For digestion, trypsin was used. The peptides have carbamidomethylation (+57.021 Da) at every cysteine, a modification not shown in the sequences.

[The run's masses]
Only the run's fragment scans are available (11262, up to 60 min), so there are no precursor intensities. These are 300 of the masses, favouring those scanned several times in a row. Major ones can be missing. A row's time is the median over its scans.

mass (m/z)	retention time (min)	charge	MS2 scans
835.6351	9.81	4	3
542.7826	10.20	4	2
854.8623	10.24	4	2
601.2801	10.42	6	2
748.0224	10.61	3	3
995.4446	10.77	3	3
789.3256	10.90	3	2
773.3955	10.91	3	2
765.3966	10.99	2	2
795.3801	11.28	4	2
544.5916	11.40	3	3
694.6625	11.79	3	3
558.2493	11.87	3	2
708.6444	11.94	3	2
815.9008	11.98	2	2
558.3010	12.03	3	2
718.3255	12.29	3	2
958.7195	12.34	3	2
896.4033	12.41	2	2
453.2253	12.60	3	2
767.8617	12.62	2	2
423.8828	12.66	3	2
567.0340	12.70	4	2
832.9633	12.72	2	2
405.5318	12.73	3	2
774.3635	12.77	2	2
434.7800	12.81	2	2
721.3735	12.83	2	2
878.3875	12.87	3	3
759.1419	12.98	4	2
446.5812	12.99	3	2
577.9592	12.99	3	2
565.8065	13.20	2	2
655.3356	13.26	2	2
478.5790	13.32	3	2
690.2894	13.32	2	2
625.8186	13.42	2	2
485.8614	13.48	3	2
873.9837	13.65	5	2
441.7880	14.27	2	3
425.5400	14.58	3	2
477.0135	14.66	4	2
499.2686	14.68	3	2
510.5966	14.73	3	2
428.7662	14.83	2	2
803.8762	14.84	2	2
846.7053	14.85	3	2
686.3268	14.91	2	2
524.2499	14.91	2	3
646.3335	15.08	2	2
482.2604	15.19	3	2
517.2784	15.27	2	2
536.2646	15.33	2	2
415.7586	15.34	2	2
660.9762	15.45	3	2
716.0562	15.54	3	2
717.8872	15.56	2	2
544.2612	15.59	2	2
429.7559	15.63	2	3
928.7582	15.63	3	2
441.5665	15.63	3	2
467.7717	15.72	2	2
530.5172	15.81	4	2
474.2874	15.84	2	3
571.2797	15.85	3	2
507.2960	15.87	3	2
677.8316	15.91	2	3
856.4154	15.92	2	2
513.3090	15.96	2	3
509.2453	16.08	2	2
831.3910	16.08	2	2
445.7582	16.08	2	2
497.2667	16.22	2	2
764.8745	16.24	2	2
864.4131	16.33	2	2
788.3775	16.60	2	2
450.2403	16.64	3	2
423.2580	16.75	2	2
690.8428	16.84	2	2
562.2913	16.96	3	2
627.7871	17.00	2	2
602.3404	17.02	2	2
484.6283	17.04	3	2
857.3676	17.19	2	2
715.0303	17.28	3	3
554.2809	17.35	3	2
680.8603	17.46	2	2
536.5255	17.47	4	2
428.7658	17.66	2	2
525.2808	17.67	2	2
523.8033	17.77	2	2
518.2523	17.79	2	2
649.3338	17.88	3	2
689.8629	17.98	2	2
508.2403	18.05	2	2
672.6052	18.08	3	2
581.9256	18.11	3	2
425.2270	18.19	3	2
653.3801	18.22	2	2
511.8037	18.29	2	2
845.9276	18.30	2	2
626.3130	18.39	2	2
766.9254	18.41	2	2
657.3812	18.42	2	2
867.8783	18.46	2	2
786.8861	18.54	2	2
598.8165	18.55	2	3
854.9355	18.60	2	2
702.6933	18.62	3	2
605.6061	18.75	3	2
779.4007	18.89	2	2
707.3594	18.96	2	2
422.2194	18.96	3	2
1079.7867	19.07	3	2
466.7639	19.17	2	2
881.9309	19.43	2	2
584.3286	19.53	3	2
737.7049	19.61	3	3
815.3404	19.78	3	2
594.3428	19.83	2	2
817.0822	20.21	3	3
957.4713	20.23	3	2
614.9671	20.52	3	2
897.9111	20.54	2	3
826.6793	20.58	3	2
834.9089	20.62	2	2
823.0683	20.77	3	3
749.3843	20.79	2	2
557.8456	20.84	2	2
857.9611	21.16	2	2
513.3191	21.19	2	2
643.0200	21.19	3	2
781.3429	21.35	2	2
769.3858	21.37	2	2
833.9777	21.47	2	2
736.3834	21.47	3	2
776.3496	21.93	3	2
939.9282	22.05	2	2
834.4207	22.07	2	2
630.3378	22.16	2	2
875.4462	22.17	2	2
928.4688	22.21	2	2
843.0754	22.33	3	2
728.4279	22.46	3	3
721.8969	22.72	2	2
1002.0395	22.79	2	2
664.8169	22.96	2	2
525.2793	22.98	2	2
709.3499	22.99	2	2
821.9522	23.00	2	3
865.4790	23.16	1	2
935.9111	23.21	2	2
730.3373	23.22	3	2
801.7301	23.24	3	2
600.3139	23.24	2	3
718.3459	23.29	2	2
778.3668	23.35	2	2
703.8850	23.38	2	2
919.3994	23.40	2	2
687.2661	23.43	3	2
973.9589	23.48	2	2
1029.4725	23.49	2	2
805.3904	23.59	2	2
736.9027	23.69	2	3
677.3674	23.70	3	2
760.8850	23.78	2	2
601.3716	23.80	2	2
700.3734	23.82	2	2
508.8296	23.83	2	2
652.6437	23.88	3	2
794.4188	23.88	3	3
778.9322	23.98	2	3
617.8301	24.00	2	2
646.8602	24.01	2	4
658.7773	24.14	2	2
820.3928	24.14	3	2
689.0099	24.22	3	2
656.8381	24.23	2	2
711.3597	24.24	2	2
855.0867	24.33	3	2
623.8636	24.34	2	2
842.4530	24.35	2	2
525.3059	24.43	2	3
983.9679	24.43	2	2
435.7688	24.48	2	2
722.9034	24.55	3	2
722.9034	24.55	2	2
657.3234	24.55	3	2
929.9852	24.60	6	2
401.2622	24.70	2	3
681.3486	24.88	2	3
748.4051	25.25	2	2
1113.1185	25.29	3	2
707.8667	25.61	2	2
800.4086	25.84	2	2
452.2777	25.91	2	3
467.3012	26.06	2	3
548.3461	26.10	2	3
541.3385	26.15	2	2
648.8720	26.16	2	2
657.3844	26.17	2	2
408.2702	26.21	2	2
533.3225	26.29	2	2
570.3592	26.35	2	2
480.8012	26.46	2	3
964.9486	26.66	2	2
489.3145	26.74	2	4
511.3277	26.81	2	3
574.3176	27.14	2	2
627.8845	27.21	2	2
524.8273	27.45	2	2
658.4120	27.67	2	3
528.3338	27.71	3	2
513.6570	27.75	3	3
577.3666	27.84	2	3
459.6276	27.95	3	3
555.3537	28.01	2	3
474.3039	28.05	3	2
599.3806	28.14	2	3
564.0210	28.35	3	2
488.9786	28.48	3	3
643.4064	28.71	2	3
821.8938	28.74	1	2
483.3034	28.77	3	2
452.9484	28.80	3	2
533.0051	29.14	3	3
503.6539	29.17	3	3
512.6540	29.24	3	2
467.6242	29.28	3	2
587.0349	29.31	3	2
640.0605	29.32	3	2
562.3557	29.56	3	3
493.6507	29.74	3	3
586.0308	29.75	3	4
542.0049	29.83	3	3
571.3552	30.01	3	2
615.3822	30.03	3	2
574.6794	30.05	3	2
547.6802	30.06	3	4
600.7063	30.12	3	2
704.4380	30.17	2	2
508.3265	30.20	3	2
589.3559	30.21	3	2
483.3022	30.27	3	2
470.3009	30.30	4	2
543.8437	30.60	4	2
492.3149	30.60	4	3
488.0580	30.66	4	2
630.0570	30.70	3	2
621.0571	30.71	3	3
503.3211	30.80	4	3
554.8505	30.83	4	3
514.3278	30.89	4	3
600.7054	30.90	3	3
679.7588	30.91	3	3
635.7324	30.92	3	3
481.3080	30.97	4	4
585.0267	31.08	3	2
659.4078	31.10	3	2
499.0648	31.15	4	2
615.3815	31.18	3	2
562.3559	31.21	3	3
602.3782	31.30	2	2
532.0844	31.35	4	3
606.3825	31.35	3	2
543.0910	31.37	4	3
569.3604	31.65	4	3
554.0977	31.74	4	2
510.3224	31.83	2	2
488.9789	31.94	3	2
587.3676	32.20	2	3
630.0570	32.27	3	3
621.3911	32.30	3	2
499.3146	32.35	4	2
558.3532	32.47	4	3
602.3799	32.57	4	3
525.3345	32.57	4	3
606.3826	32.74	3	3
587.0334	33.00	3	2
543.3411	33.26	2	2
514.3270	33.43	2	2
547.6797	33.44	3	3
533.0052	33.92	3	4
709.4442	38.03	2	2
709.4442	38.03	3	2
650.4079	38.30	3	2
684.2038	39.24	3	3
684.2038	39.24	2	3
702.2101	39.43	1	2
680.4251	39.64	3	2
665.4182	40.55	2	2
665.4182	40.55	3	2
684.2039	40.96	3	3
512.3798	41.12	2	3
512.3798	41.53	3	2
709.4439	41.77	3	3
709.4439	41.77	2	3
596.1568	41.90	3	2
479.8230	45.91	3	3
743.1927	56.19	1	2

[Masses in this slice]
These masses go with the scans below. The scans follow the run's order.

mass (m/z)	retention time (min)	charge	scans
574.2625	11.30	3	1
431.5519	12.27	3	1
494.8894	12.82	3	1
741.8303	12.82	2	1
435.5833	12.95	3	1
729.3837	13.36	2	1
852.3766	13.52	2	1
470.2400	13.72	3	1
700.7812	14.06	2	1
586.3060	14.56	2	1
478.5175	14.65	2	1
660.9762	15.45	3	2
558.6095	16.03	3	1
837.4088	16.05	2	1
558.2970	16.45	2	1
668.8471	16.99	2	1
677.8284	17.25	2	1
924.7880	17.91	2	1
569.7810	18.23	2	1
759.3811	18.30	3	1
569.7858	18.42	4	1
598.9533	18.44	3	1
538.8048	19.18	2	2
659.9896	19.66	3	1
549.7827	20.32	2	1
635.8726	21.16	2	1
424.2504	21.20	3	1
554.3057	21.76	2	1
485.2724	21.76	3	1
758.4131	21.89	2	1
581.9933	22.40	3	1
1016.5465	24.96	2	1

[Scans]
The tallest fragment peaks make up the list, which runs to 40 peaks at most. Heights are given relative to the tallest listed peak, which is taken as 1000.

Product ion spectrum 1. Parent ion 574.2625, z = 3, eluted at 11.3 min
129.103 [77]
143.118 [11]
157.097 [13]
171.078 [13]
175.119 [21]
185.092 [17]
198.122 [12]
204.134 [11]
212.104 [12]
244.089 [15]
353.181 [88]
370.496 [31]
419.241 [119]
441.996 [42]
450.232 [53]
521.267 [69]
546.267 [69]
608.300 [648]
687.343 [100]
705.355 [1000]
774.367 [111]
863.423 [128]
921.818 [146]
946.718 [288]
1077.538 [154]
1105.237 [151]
Sequence: QSHCPTFASPSASSTR
Confidence: fairly confident
Competing matches: none in contention
Identified fragments: int(SP-CO) at 157.097 | y1 at 175.119 | int(SP) at 185.092 | y7++ at 353.181 | y4 at 450.232 | y5 at 521.267 | y6 at 608.300 | y7-H2O at 687.343 | y7 at 705.355 | y8-H2O at 774.367 | y9 at 863.423

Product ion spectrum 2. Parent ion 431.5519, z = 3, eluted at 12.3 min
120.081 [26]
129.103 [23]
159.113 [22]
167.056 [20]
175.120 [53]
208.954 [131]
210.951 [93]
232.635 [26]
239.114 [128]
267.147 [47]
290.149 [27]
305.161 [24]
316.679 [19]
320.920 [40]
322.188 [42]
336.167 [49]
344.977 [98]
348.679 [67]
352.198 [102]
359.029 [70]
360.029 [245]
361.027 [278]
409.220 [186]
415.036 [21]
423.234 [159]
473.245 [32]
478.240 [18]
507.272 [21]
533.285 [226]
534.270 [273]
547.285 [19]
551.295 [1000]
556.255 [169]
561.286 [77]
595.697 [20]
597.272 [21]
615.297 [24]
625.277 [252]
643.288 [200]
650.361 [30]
Sequence: THIGM(ox)SVQTFR
Confidence: confident
Competing matches: none in contention
Identified fragments: Imm-F at 120.081 | y1 at 175.120 | b2 at 239.114 | y4-H2O++ at 267.147 | y2-NH3 at 305.161 | y5-H2O++ at 316.679 | y2 at 322.188 | b3 at 352.198 | b4 at 409.220 | y3 at 423.234 | y4-H2O at 533.285 | y4-NH3 at 534.270 | y4 at 551.295 | b5 at 556.255 | a6 at 615.297 | b6-H2O at 625.277 | b6 at 643.288 | y5 at 650.361

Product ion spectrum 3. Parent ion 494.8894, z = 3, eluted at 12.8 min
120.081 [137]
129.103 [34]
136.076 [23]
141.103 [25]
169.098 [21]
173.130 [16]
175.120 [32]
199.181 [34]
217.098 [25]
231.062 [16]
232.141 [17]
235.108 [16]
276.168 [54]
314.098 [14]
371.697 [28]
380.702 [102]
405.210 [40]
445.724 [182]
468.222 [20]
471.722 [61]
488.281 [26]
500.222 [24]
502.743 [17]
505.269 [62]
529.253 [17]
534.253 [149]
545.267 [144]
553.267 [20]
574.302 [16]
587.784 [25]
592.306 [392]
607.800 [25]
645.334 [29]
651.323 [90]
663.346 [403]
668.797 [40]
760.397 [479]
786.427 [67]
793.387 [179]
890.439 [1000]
Sequence: FDDTNPMKEETR
Confidence: confident
Competing matches: none in contention
Identified fragments: Imm-F at 120.081 | y1 at 175.120 | int(DD) at 231.062 | a2 at 235.108 | y2 at 276.168 | y3 at 405.210 | y7++ at 445.724 | y8++ at 502.743 | y4 at 534.253 | y9++ at 553.267 | y6 at 793.387 | y7 at 890.439

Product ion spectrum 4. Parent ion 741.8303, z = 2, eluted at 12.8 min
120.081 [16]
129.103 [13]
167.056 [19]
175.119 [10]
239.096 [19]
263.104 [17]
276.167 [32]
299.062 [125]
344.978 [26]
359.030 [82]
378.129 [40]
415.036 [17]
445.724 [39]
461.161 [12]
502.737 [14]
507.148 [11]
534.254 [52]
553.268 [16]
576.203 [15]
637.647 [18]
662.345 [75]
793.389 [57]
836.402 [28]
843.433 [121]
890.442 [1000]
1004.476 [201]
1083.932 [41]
Same neutral mass as scan 3, at another charge and at about the same time. The peaks in common include scan 3's y1, y2, y4, y6, y7, y7++ and y9++.
Sequence: FDDTNPMKEETR
Confidence: confident
Competing matches: none in contention
Identified fragments: Imm-F at 120.081 | y1 at 175.119 | b2 at 263.104 | y2 at 276.167 | b3 at 378.129 | y7++ at 445.724 | b4-H2O at 461.161 | y4 at 534.254 | y9++ at 553.268 | b5-NH3 at 576.203 | y5 at 662.345 | y6 at 793.389 | y7 at 890.442 | y8 at 1004.476

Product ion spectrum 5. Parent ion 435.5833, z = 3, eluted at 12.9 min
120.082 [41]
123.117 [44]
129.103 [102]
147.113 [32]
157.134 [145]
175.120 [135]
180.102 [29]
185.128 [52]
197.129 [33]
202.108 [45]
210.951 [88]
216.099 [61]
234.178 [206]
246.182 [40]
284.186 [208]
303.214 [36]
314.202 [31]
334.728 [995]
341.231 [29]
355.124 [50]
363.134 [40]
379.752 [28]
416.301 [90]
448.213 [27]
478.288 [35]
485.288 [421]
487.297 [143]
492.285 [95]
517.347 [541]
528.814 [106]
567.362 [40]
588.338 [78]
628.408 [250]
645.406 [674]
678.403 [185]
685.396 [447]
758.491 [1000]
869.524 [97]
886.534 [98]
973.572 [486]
Sequence: ALM(ox)SQLQTLKR
Confidence: confident
Competing matches: none in contention
Identified fragments: a2 at 157.134 | y1 at 175.120 | b2 at 185.128 | int(SQ) at 216.099 | y2 at 303.214 | y5-H2O++ at 314.202 | int(M(ox)SQ) at 363.134 | y6++ at 379.752 | y3 at 416.301 | y8-H2O++ at 478.288 | y8++ at 487.297 | y4 at 517.347 | y5 at 645.406 | y6 at 758.491 | y7-NH3 at 869.524 | y7 at 886.534 | y8 at 973.572

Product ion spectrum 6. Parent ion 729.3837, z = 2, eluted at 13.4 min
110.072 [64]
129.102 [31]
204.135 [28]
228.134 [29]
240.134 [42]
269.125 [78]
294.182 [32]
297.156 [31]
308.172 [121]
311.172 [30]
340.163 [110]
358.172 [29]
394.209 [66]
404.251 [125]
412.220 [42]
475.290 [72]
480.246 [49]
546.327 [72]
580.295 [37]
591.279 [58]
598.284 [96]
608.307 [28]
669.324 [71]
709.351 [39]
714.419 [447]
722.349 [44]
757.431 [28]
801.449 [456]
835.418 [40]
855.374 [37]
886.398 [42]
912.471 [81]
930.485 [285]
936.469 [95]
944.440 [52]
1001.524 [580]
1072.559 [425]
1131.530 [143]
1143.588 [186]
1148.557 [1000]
Sequence: GAVSAAAESPAAATVGK
Confidence: confident
Competing matches: none in contention
Identified fragments: y1-H2O at 129.102 | y2 at 204.135 | b3 at 228.134 | int(PAA) at 240.134 | b4-H2O at 297.156 | int(PAAA) at 311.172 | y4 at 404.251 | int(PAAAT) at 412.220 | y5 at 475.290 | y6 at 546.327 | y8 at 714.419 | y9 at 801.449 | y10-H2O at 912.471 | y10 at 930.485 | y11 at 1001.524 | y12 at 1072.559 | y13 at 1143.588

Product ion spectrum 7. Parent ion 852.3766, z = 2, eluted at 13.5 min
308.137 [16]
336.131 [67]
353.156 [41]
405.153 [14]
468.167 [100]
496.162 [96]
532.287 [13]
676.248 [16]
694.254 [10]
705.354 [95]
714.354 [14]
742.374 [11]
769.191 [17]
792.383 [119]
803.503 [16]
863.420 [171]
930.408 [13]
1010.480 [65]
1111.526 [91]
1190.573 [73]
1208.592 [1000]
Sequence: (pyro)-QSHCPTFASPSASSTR
Confidence: fairly confident
Competing matches: none in contention
Identified fragments: a3 at 308.137 | b3 at 336.131 | a4 at 468.167 | b4 at 496.162 | b6-H2O at 676.248 | b6 at 694.254 | y7 at 705.354 | y8 at 792.383 | y9 at 863.420 | y10 at 1010.480 | y11 at 1111.526 | y12-H2O at 1190.573 | y12 at 1208.592

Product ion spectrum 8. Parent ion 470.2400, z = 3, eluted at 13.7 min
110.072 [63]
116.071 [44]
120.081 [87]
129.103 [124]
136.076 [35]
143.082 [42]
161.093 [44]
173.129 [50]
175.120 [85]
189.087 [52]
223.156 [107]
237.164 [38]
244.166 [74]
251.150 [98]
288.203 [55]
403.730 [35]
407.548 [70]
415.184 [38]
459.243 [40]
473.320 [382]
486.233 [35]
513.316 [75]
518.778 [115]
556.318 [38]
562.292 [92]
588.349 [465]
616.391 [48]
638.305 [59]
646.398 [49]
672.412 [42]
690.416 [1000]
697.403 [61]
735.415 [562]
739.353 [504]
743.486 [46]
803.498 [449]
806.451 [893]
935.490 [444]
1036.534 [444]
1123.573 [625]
Sequence: STPSTEAFDGKLR
Confidence: confident
Competing matches: none in contention
Identified fragments: Imm-F at 120.081 | a2 at 161.093 | y1 at 175.120 | b2 at 189.087 | y4++ at 237.164 | y2 at 288.203 | y7++ at 403.730 | y11+++ at 407.548 | int(PSTE) at 415.184 | y8-H2O++ at 459.243 | y4 at 473.320 | y9++ at 518.778 | y10++ at 562.292 | y5 at 588.349 | y6 at 735.415 | y7 at 806.451 | y8 at 935.490 | y9 at 1036.534 | y10 at 1123.573

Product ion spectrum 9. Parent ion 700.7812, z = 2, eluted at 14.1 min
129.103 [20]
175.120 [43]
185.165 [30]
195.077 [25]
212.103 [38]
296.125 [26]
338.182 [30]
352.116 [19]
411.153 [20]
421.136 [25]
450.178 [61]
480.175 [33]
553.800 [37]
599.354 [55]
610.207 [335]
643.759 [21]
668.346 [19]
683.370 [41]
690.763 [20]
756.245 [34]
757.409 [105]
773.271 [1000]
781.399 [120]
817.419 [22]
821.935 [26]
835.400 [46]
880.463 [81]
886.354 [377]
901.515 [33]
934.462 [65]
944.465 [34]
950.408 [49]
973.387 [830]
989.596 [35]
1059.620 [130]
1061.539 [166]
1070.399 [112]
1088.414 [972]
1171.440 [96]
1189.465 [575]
Sequence: NPTDSLYCCDR
Confidence: confident
Competing matches: none in contention
Identified fragments: y1 at 175.120 | b2-NH3 at 195.077 | b2 at 212.103 | b3-NH3 at 296.125 | b4-NH3 at 411.153 | y3 at 450.178 | y4 at 610.207 | y10++ at 643.759 | y5-NH3 at 756.245 | y5 at 773.271 | y6 at 886.354 | y7 at 973.387 | y8-H2O at 1070.399 | y8 at 1088.414 | y9-H2O at 1171.440 | y9 at 1189.465

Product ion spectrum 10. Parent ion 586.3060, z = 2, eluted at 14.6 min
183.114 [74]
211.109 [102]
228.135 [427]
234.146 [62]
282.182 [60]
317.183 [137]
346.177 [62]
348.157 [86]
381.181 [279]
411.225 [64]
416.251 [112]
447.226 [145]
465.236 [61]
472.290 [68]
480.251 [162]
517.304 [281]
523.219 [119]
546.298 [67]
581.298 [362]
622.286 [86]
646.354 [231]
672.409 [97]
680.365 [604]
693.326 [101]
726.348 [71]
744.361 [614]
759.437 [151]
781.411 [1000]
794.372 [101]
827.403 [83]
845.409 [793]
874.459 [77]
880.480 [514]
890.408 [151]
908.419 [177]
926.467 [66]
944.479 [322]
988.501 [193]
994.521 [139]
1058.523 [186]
Sequence: LNVTYTVM(ox)SK
Confidence: confident
Competing matches: none in contention
Identified fragments: b2-NH3 at 211.109 | b2 at 228.135 | y2 at 234.146 | y3-CH4SO at 317.183 | int(TVM(ox)) at 348.157 | y3 at 381.181 | b4-NH3 at 411.225 | y4-CH4SO at 416.251 | int(VTYT) at 465.236 | y4 at 480.251 | y5-CH4SO at 517.304 | y5 at 581.298 | y6-CH4SO at 680.365 | y6-H2O at 726.348 | y6 at 744.361 | y7-CH4SO at 781.411 | y7-H2O at 827.403 | y7 at 845.409 | y8-CH4SO at 880.480 | y8-H2O at 926.467 | y8 at 944.479 | y9-CH4SO at 994.521 | y9 at 1058.523

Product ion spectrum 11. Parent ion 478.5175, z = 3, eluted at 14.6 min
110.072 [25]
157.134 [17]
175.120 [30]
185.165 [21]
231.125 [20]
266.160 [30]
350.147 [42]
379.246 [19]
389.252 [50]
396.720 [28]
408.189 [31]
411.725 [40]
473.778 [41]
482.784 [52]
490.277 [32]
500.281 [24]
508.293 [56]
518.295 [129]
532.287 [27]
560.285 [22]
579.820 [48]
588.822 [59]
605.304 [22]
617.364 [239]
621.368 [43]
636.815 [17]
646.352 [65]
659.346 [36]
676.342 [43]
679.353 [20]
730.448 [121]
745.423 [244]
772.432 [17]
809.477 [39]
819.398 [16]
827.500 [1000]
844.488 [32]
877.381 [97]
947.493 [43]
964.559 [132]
Sequence: unidentified

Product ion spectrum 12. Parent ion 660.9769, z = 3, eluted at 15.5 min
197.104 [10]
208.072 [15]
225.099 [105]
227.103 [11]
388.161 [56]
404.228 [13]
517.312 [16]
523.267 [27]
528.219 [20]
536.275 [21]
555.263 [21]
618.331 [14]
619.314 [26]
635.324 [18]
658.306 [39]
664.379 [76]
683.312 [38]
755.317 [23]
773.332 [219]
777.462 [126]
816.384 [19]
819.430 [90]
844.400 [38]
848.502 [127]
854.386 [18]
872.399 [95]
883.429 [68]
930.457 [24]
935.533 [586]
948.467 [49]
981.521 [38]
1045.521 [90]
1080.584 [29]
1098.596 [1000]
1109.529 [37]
Sequence: KEVEGDDVPESIM(ox)LEM(ox)K
Confidence: fairly confident
Competing matches: none in contention
Identified fragments: y9-CH4SO++ at 523.267 | y4 at 536.275 | y9++ at 555.263 | y5-CH4SO at 619.314 | b6 at 658.306 | y5 at 683.312 | b7-H2O at 755.317 | b7 at 773.332 | y7-CH4SO at 819.430 | b15++ at 844.400 | b8-H2O at 854.386 | b8 at 872.399 | y7 at 883.429 | y8-CH4SO at 948.467 | y9-CH4SO at 1045.521 | y9 at 1109.529
Probable co-eluting peptide: SHYSAIFITQR [z=2] - b2 at 225.099 | b3 at 388.161 | y3 at 404.228 | y4 at 517.312 | y5 at 664.379 | y6 at 777.462 | y7 at 848.502 | y8 at 935.533 | y9 at 1098.596

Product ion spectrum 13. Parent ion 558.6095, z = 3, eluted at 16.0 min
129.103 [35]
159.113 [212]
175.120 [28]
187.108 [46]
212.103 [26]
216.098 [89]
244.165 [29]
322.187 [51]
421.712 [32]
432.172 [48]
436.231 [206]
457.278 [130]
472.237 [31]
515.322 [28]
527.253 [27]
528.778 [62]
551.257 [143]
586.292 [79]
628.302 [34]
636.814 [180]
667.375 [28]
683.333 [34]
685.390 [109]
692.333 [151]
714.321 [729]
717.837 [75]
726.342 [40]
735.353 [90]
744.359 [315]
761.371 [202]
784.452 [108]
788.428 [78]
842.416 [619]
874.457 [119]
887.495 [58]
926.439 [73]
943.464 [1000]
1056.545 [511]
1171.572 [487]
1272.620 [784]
Sequence: SVSQTDLTKYDNFR
Confidence: confident
Competing matches: none in contention
Identified fragments: a2 at 159.113 | y1 at 175.120 | b2 at 187.108 | int(SQ) at 216.098 | y2 at 322.187 | y6++ at 421.712 | int(SQTD) at 432.172 | y3 at 436.231 | y7++ at 472.237 | y8++ at 528.778 | y4 at 551.257 | y9++ at 586.292 | y10-NH3++ at 628.302 | y10++ at 636.814 | y11-NH3++ at 692.333 | y5 at 714.321 | y12-H2O++ at 735.353 | y12++ at 744.359 | y6 at 842.416 | y7-NH3 at 926.439 | y7 at 943.464 | y8 at 1056.545 | y9 at 1171.572 | y10 at 1272.620

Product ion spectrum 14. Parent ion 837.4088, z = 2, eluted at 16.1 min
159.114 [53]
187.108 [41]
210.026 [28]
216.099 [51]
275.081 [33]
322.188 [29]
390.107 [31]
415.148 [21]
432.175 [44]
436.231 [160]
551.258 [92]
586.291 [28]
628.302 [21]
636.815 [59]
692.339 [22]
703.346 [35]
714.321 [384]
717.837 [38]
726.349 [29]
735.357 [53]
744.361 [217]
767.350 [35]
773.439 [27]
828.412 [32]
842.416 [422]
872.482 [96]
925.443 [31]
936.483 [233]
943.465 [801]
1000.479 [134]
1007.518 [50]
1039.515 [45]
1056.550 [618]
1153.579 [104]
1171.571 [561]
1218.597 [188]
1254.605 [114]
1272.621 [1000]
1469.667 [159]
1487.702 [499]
Same neutral mass as scan 13, in a different charge state and at about the same time. The peaks in common include scan 13's y6, y7, y8, y9, y9++, y10, y10++ and y12++.
Sequence: SVSQTDLTKYDNFR
Confidence: confident
Competing matches: none in contention
Identified fragments: a2 at 159.114 | b2 at 187.108 | int(SQ) at 216.099 | y2 at 322.188 | int(SQTD) at 432.175 | y3 at 436.231 | y4 at 551.258 | y9++ at 586.291 | y10-NH3++ at 628.302 | y10++ at 636.815 | y5 at 714.321 | y12-H2O++ at 735.357 | y12++ at 744.361 | parent-H2O++ at 828.412 | y6 at 842.416 | y7 at 943.465 | y8-NH3 at 1039.515 | y8 at 1056.550 | y9 at 1171.571 | y10-H2O at 1254.605 | y10 at 1272.621 | y12 at 1487.702

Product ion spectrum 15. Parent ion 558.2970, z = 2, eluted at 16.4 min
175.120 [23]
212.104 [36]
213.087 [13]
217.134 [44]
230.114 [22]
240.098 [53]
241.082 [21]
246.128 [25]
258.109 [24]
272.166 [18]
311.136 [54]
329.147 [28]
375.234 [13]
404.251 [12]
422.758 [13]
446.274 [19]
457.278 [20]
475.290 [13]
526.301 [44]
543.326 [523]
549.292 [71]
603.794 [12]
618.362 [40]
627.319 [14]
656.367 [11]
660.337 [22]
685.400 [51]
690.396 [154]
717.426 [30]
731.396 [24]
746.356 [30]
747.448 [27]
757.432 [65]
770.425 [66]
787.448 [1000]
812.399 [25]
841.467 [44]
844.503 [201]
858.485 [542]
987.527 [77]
Sequence: QEAPFPASIR
Confidence: confident
Competing matches: none in contention
Identified fragments: y1 at 175.120 | a2 at 230.114 | b2-H2O at 240.098 | b2-NH3 at 241.082 | b2 at 258.109 | y5++ at 272.166 | b3-H2O at 311.136 | b3 at 329.147 | y3 at 375.234 | y4 at 446.274 | y5-NH3 at 526.301 | y5 at 543.326 | parent-H2O++ at 549.292 | y6 at 690.396 | y7-NH3 at 770.425 | y7 at 787.448 | y8-NH3 at 841.467 | y8 at 858.485 | y9 at 987.527

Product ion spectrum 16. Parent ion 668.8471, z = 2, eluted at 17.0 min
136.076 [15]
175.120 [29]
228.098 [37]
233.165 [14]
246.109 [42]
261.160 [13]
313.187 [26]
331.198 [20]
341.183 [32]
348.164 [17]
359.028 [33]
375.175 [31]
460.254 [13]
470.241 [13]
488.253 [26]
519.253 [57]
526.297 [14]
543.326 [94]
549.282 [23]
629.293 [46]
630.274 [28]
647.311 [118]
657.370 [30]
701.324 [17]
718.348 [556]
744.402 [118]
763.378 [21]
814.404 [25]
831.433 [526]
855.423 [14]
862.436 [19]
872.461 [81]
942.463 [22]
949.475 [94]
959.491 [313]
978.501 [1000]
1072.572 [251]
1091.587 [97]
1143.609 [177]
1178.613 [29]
Sequence: TGSIFLAQTQDR
Confidence: confident
Competing matches: none in contention
Identified fragments: y1 at 175.120 | b3-H2O at 228.098 | int(IF-CO) at 233.165 | b3 at 246.109 | int(IF) at 261.160 | int(LAQ) at 313.187 | b4-H2O at 341.183 | int(FLAQ) at 460.254 | b5-H2O at 488.253 | y4 at 519.253 | y5 at 647.311 | y6-NH3 at 701.324 | y6 at 718.348 | y7-NH3 at 814.404 | y7 at 831.433 | y8 at 978.501 | y9 at 1091.587 | y10 at 1178.613

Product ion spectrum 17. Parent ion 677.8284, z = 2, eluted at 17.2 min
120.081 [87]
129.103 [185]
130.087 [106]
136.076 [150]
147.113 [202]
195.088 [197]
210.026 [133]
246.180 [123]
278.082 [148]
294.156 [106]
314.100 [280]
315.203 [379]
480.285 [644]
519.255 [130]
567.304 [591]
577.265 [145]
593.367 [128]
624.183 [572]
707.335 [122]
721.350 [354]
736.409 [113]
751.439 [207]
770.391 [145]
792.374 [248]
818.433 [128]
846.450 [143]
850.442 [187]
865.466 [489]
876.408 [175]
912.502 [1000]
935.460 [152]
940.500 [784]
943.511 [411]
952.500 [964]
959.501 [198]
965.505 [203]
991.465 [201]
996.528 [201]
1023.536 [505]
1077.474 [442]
Sequence: DSEASNSAISFVK
Confidence: confident
Competing matches: none in contention
Identified fragments: Imm-F at 120.081 | y1-H2O at 129.103 | y1-NH3 at 130.087 | y1 at 147.113 | y2 at 246.180 | b3-H2O at 314.100 | y4 at 480.285 | y5 at 593.367 | y7 at 751.439 | y8 at 865.466 | y9 at 952.500 | y10 at 1023.536

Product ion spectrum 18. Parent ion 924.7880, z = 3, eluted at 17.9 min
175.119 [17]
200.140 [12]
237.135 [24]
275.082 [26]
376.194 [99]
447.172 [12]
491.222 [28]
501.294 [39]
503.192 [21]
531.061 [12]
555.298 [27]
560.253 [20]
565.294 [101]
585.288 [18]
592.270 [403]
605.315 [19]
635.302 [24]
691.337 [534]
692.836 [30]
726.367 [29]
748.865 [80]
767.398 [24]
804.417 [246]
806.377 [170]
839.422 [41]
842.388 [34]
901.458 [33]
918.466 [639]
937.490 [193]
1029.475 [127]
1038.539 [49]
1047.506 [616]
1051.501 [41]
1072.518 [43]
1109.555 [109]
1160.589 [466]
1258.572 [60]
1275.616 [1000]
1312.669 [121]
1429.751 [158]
Sequence: VAM(ox)KHPSAVTACNLDLENLVTDSNR selected as M+1
Confidence: confident
Competing matches: none in contention
Identified fragments: y1 at 175.119 | int(CN) at 275.082 | y3 at 376.194 | y4 at 491.222 | int(CNLD) at 503.192 | b11++ at 555.298 | b5-H2O at 565.294 | y5 at 592.270 | b12++ at 635.302 | y6 at 691.337 | b14++ at 748.865 | b7 at 767.398 | y7 at 804.417 | b15++ at 806.377 | y8 at 918.466 | b9 at 937.490 | b10 at 1038.539 | y9 at 1047.506 | y10 at 1160.589 | y11-NH3 at 1258.572 | y11 at 1275.616

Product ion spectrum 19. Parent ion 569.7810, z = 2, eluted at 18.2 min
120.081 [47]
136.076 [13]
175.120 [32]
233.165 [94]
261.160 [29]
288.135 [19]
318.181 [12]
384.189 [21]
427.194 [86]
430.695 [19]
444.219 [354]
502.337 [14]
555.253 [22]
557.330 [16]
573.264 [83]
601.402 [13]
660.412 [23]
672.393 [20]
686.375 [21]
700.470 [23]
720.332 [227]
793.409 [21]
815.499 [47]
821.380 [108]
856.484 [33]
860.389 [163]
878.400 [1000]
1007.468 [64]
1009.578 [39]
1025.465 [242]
Sequence: LFGTFEPGDR
Confidence: confident
Competing matches: none in contention
Identified fragments: Imm-F at 120.081 | y1 at 175.120 | a2 at 233.165 | b2 at 261.160 | b3 at 318.181 | y4-NH3 at 427.194 | y8-H2O++ at 430.695 | y4 at 444.219 | y5-H2O at 555.253 | y5 at 573.264 | y6 at 720.332 | y7 at 821.380 | y8-H2O at 860.389 | y8 at 878.400 | y9-H2O at 1007.468 | y9 at 1025.465

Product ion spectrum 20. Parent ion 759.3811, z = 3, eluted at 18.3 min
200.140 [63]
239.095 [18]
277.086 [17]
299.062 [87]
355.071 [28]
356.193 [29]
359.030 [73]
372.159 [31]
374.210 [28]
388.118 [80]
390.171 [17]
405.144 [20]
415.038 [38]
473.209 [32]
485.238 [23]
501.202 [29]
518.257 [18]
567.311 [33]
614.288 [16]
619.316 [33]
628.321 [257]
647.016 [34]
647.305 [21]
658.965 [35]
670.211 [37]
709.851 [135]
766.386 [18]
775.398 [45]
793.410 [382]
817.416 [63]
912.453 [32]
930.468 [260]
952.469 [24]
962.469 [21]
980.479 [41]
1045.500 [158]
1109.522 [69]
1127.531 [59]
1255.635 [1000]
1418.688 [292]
Sequence: NLQEM(ox)ILYPIDHPEKYEK
Confidence: confident
Competing matches: none in contention
Identified fragments: a2 at 200.140 | int(EM(ox)) at 277.086 | b3 at 356.193 | int(EM(ox)I-H2O) at 372.159 | int(M(ox)IL) at 374.210 | int(EM(ox)I) at 390.171 | int(QEM(ox)) at 405.144 | b4 at 485.238 | int(PEKY) at 518.257 | y4 at 567.311 | y10-H2O++ at 619.316 | y10++ at 628.321 | int(PEKYE) at 647.305 | y11++ at 709.851 | y12++ at 766.386 | y6-H2O at 775.398 | y6 at 793.410 | y7-H2O at 912.453 | y7 at 930.468 | y15-NH3++ at 952.469 | y8 at 1045.500 | y10 at 1255.635 | y11 at 1418.688

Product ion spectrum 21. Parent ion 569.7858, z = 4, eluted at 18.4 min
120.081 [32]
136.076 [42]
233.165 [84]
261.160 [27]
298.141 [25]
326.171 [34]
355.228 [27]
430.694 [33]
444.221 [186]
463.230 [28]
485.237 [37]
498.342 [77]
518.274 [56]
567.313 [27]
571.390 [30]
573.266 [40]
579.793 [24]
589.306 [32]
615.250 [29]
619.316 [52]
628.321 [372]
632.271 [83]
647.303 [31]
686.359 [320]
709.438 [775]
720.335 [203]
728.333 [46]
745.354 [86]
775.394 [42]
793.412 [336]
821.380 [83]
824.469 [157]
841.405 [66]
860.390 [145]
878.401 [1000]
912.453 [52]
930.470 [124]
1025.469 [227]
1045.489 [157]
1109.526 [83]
Same neutral mass as scan 20, at another charge and at about the same time. Shared peaks include scan 20's b4, y4, y6, y7, y8 and y10++.
Sequence: NLQEM(ox)ILYPIDHPEKYEK
Confidence: confident
Competing matches: none in contention
Identified fragments: Imm-Y at 136.076 | int(PID) at 326.171 | int(PIDH) at 463.230 | b4 at 485.237 | y4 at 567.313 | y9++ at 579.793 | b5-NH3 at 615.250 | y10-H2O++ at 619.316 | y10++ at 628.321 | b5 at 632.271 | int(PEKYE) at 647.303 | b6-NH3 at 728.333 | b6 at 745.354 | y6-H2O at 775.394 | y6 at 793.412 | b7-NH3 at 841.405 | y7-H2O at 912.453 | y7 at 930.470 | y8 at 1045.489
Probable co-eluting peptide: LFGTFEPGDR [z=2] - b2 at 261.160 | y4 at 444.221 | y5 at 573.266 | y6 at 720.335 | y7 at 821.380 | y8 at 878.401 | y9 at 1025.469

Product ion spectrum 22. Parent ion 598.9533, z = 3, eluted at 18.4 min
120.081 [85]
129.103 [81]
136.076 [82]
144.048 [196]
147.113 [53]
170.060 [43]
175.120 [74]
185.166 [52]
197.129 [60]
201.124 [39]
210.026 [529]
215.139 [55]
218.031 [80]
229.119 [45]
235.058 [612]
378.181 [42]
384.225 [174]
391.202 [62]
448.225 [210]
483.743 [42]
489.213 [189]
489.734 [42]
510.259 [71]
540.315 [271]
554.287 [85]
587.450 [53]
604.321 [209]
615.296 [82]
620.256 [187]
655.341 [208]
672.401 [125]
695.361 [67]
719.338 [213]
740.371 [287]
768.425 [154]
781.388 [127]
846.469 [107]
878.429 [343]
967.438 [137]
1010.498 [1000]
Sequence: VM(ox)NQMLTEIDGVGPM(ox)K
Confidence: leaning
Competing matches: VMNQM(ox)LTEIDGVGPM(ox)K, doubtful
Identified fragments (top candidate): y1-H2O at 129.103 | y1 at 147.113 | y4-CH4SO at 384.225 | y3 at 391.202 | y4 at 448.225 | b4 at 489.213 | y6-CH4SO at 540.315 | y6 at 604.321 | b5 at 620.256 | y7-CH4SO at 655.341 | y7 at 719.338 | y8-CH4SO at 768.425

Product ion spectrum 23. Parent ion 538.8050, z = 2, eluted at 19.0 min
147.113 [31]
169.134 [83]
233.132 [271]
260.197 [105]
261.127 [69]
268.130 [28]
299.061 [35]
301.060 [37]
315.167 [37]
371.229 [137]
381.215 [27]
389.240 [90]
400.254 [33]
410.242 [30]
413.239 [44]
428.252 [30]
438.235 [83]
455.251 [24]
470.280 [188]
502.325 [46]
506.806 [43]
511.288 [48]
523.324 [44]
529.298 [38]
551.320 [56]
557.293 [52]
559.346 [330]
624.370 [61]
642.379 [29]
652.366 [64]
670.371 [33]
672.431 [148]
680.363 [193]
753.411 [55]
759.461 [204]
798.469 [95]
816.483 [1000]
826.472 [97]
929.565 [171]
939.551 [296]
Sequence: M(ox)LGSLGIELK
Confidence: confident
Competing matches: none in contention
Identified fragments: y1 at 147.113 | a2 at 233.132 | y2 at 260.197 | b2 at 261.127 | int(GSLG) at 315.167 | y3-H2O at 371.229 | y3 at 389.240 | int(LGIE) at 413.239 | y4 at 502.325 | parent-CH4SO++ at 506.806 | b6-CH4SO at 511.288 | y5 at 559.346 | b7-CH4SO at 624.370 | y6 at 672.431 | b8-CH4SO at 753.411 | y7 at 759.461 | y8-H2O at 798.469 | y8 at 816.483 | y9 at 929.565

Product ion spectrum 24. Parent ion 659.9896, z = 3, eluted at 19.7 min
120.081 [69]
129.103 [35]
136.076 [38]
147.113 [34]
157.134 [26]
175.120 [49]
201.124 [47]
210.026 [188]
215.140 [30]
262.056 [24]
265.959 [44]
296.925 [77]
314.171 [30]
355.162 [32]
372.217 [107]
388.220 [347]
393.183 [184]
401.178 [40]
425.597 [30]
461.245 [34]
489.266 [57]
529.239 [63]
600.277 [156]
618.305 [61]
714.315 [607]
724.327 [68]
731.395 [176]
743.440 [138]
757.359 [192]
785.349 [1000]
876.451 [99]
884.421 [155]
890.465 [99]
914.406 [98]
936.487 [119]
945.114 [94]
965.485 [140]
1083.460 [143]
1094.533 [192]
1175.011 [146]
Sequence: REDGAANAVESFLETPGSK
Confidence: confident
Competing matches: none in contention
Identified fragments: Imm-F at 120.081 | y1-H2O at 129.103 | y1 at 147.113 | y4 at 388.220 | b8++ at 393.183 | b3 at 401.178 | y5 at 489.266 | b5 at 529.239 | b6 at 600.277 | y6 at 618.305 | b7 at 714.315 | y7 at 731.395 | a8 at 757.359 | b8 at 785.349 | b9 at 884.421 | y9 at 965.485 | b11-NH3 at 1083.460 | y10 at 1094.533

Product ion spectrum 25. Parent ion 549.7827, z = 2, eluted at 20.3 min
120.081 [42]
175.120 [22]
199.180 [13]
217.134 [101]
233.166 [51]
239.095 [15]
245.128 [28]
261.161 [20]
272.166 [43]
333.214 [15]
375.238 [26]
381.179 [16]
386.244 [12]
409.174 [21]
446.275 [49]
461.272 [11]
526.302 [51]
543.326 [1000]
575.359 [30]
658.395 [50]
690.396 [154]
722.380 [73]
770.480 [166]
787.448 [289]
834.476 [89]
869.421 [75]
Compared with scan 15, the neutral mass is about 17.03 Da lighter. Recurring here: that scan's y1, y3, y4, y5, y5++, y6 and y7.
Sequence: (pyro)-QEAPFPASIR
Confidence: confident
Competing matches: none in contention
Identified fragments: Imm-F at 120.081 | y1 at 175.120 | int(PF-CO) at 217.134 | int(PF) at 245.128 | y5++ at 272.166 | y3 at 375.238 | a4 at 381.179 | b4 at 409.174 | y4 at 446.275 | y5-NH3 at 526.302 | y5 at 543.326 | y6 at 690.396 | y7 at 787.448

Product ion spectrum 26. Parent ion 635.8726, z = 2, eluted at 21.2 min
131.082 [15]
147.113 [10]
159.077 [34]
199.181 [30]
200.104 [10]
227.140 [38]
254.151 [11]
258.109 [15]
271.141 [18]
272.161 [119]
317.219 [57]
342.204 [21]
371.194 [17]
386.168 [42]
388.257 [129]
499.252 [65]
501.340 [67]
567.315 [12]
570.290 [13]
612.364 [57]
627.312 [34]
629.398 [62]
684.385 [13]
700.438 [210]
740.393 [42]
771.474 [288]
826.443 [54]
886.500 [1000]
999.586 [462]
Sequence: SALLDAAQIAGLK
Confidence: confident
Competing matches: none in contention
Identified fragments: a2 at 131.082 | y1 at 147.113 | b2 at 159.077 | int(AQ) at 200.104 | b3-H2O at 254.151 | int(DAA) at 258.109 | int(AAQ) at 271.141 | b3 at 272.161 | y3 at 317.219 | int(LLD) at 342.204 | int(LDAA) at 371.194 | int(DAAQ) at 386.168 | y4 at 388.257 | y5 at 501.340 | y6 at 629.398 | y7 at 700.438 | y8 at 771.474 | y9 at 886.500 | y10 at 999.586

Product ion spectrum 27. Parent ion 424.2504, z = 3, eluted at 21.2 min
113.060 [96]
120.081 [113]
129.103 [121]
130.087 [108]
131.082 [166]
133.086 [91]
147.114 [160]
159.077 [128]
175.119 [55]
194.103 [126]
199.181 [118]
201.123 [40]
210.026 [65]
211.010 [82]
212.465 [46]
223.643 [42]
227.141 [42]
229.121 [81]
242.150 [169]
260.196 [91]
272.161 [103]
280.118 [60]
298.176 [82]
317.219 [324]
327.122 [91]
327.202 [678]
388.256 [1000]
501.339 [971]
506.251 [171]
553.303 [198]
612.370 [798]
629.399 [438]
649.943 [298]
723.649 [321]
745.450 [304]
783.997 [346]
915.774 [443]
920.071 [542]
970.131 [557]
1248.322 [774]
The same neutral mass as scan 26, at another charge and at about the same time. The peaks in common include that scan's b2, b3, y1, y3, y4, y5 and y6.
Sequence: SALLDAAQIAGLK
Confidence: confident
Competing matches: none in contention
Identified fragments: y1-H2O at 129.103 | y1-NH3 at 130.087 | a2 at 131.082 | y1 at 147.114 | b2 at 159.077 | int(LD-CO) at 201.123 | int(LD) at 229.121 | int(QI) at 242.150 | y2 at 260.196 | b3 at 272.161 | y3 at 317.219 | y4 at 388.256 | y5 at 501.339 | b6-H2O at 553.303 | y6-NH3 at 612.370 | y6 at 629.399

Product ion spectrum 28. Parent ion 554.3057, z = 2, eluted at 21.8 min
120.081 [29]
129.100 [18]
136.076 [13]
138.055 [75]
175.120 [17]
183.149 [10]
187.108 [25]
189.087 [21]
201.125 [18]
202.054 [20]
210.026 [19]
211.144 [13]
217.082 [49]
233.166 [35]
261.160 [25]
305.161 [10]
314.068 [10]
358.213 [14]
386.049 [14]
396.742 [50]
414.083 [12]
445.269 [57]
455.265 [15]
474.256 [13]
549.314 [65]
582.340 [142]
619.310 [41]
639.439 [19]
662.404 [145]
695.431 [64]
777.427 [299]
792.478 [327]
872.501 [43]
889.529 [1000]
Sequence: AM(ox)PPIFIFR
Confidence: fairly confident
Competing matches: none in contention
Identified fragments: Imm-F at 120.081 | y1 at 175.120 | int(PI-CO) at 183.149 | int(PI) at 211.144 | int(IF-CO) at 233.166 | int(IF) at 261.160 | y2-NH3 at 305.161 | int(PIF) at 358.213 | y6++ at 396.742 | y7++ at 445.269 | int(PPIF) at 455.265 | y4 at 582.340 | y5 at 695.431 | y6 at 792.478 | y7-NH3 at 872.501 | y7 at 889.529

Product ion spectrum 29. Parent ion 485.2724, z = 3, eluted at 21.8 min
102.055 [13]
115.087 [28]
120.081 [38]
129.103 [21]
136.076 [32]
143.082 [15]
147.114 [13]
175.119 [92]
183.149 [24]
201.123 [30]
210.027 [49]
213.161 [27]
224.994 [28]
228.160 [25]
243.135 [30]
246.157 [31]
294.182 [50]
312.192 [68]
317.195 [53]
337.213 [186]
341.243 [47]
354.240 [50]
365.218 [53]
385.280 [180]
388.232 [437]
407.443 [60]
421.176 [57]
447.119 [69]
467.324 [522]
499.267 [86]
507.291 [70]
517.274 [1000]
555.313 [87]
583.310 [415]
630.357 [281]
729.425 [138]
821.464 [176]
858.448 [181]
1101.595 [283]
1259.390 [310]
Sequence: AAPLTAAEVLEAAAR
Confidence: confident
Competing matches: none in contention
Identified fragments: Imm-E at 102.055 | a2 at 115.087 | b2 at 143.082 | y1 at 175.119 | int(VL) at 213.161 | int(LE) at 243.135 | y2 at 246.157 | int(PLT-H2O) at 294.182 | int(PLT) at 312.192 | y3 at 317.195 | y7++ at 365.218 | y4 at 388.232 | y5-H2O at 499.267 | b6-H2O at 507.291 | y5 at 517.274 | int(PLTAAE) at 583.310 | y6 at 630.357 | y7 at 729.425 | y11 at 1101.595

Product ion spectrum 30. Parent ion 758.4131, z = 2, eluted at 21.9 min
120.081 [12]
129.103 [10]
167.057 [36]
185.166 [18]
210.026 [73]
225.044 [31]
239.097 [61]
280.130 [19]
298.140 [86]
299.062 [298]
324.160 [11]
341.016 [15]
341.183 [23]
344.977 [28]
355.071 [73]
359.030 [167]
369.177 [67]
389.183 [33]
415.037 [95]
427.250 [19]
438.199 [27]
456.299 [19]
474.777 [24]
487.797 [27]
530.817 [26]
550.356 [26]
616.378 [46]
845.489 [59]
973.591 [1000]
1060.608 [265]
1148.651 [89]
Sequence: (pyro)-QSVASSPFLEALRK
Confidence: fairly confident
Competing matches: none in contention
Identified fragments: Imm-F at 120.081 | y1-H2O at 129.103 | b3-H2O at 280.130 | b3 at 298.140 | a4 at 341.183 | b4 at 369.177 | b5-H2O at 438.199 | y9++ at 530.817 | y5 at 616.378 | y8 at 973.591 | y9 at 1060.608

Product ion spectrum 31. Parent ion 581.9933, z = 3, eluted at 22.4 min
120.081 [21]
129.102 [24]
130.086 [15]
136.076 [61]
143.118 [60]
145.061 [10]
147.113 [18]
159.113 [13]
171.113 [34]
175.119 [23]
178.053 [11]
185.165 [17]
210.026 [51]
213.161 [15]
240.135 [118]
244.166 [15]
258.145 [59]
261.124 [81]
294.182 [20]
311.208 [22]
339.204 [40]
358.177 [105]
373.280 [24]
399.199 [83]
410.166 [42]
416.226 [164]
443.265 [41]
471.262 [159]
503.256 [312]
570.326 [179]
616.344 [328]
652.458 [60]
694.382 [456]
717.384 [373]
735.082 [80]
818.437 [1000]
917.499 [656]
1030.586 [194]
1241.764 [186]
Sequence: GLSVPPYIVTTLSPGSR
Confidence: confident
Competing matches: none in contention
Identified fragments: Imm-Y at 136.076 | a2 at 143.118 | int(GS) at 145.061 | b2 at 171.113 | y1 at 175.119 | int(IV-CO) at 185.165 | int(IV) at 213.161 | b3-H2O at 240.135 | b3 at 258.145 | int(PY) at 261.124 | int(VPP) at 294.182 | b4-H2O at 339.204 | int(PPY) at 358.177 | y4-NH3 at 399.199 | y4 at 416.226 | int(PPYI) at 471.262 | y5 at 503.256 | int(PPYIV) at 570.326 | y6 at 616.344 | y13++ at 694.382 | y7 at 717.384 | y8 at 818.437 | y9 at 917.499 | y10 at 1030.586

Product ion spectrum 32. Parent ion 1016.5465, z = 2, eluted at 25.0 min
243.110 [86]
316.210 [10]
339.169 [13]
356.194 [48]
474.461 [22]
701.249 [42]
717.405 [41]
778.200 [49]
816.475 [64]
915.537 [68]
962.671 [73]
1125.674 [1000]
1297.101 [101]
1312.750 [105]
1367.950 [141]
Sequence: NQIYTTADPLVVAINPFR
Confidence: fairly confident
Competing matches: none in contention
Identified fragments: b2 at 243.110 | b3-NH3 at 339.169 | b3 at 356.194 | y6 at 717.405 | y7 at 816.475 | y8 at 915.537 | y10 at 1125.674

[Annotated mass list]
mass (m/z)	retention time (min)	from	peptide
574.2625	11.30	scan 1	QSHCPTFASPSASSTR
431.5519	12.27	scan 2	THIGM(ox)SVQTFR
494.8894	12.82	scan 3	FDDTNPMKEETR
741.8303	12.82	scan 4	FDDTNPMKEETR
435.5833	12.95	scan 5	ALM(ox)SQLQTLKR
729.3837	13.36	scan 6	GAVSAAAESPAAATVGK
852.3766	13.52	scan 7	(pyro)-QSHCPTFASPSASSTR
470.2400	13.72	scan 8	STPSTEAFDGKLR
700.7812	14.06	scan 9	NPTDSLYCCDR
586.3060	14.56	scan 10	LNVTYTVM(ox)SK
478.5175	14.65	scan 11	unlabelled
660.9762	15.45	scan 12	KEVEGDDVPESIM(ox)LEM(ox)K
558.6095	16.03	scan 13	SVSQTDLTKYDNFR
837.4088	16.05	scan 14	SVSQTDLTKYDNFR
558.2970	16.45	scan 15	QEAPFPASIR
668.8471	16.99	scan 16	TGSIFLAQTQDR
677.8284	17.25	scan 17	DSEASNSAISFVK
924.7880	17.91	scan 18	VAM(ox)KHPSAVTACNLDLENLVTDSNR selected as M+1
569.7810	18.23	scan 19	LFGTFEPGDR
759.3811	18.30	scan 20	NLQEM(ox)ILYPIDHPEKYEK
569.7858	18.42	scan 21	NLQEM(ox)ILYPIDHPEKYEK
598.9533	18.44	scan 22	VM(ox)NQMLTEIDGVGPM(ox)K (site uncertain)
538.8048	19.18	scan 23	M(ox)LGSLGIELK
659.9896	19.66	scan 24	REDGAANAVESFLETPGSK
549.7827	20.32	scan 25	(pyro)-QEAPFPASIR
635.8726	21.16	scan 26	SALLDAAQIAGLK
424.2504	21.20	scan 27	SALLDAAQIAGLK
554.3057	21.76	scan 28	AM(ox)PPIFIFR
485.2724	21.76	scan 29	AAPLTAAEVLEAAAR
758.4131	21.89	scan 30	(pyro)-QSVASSPFLEALRK
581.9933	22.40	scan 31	GLSVPPYIVTTLSPGSR
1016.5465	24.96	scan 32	NQIYTTADPLVVAINPFR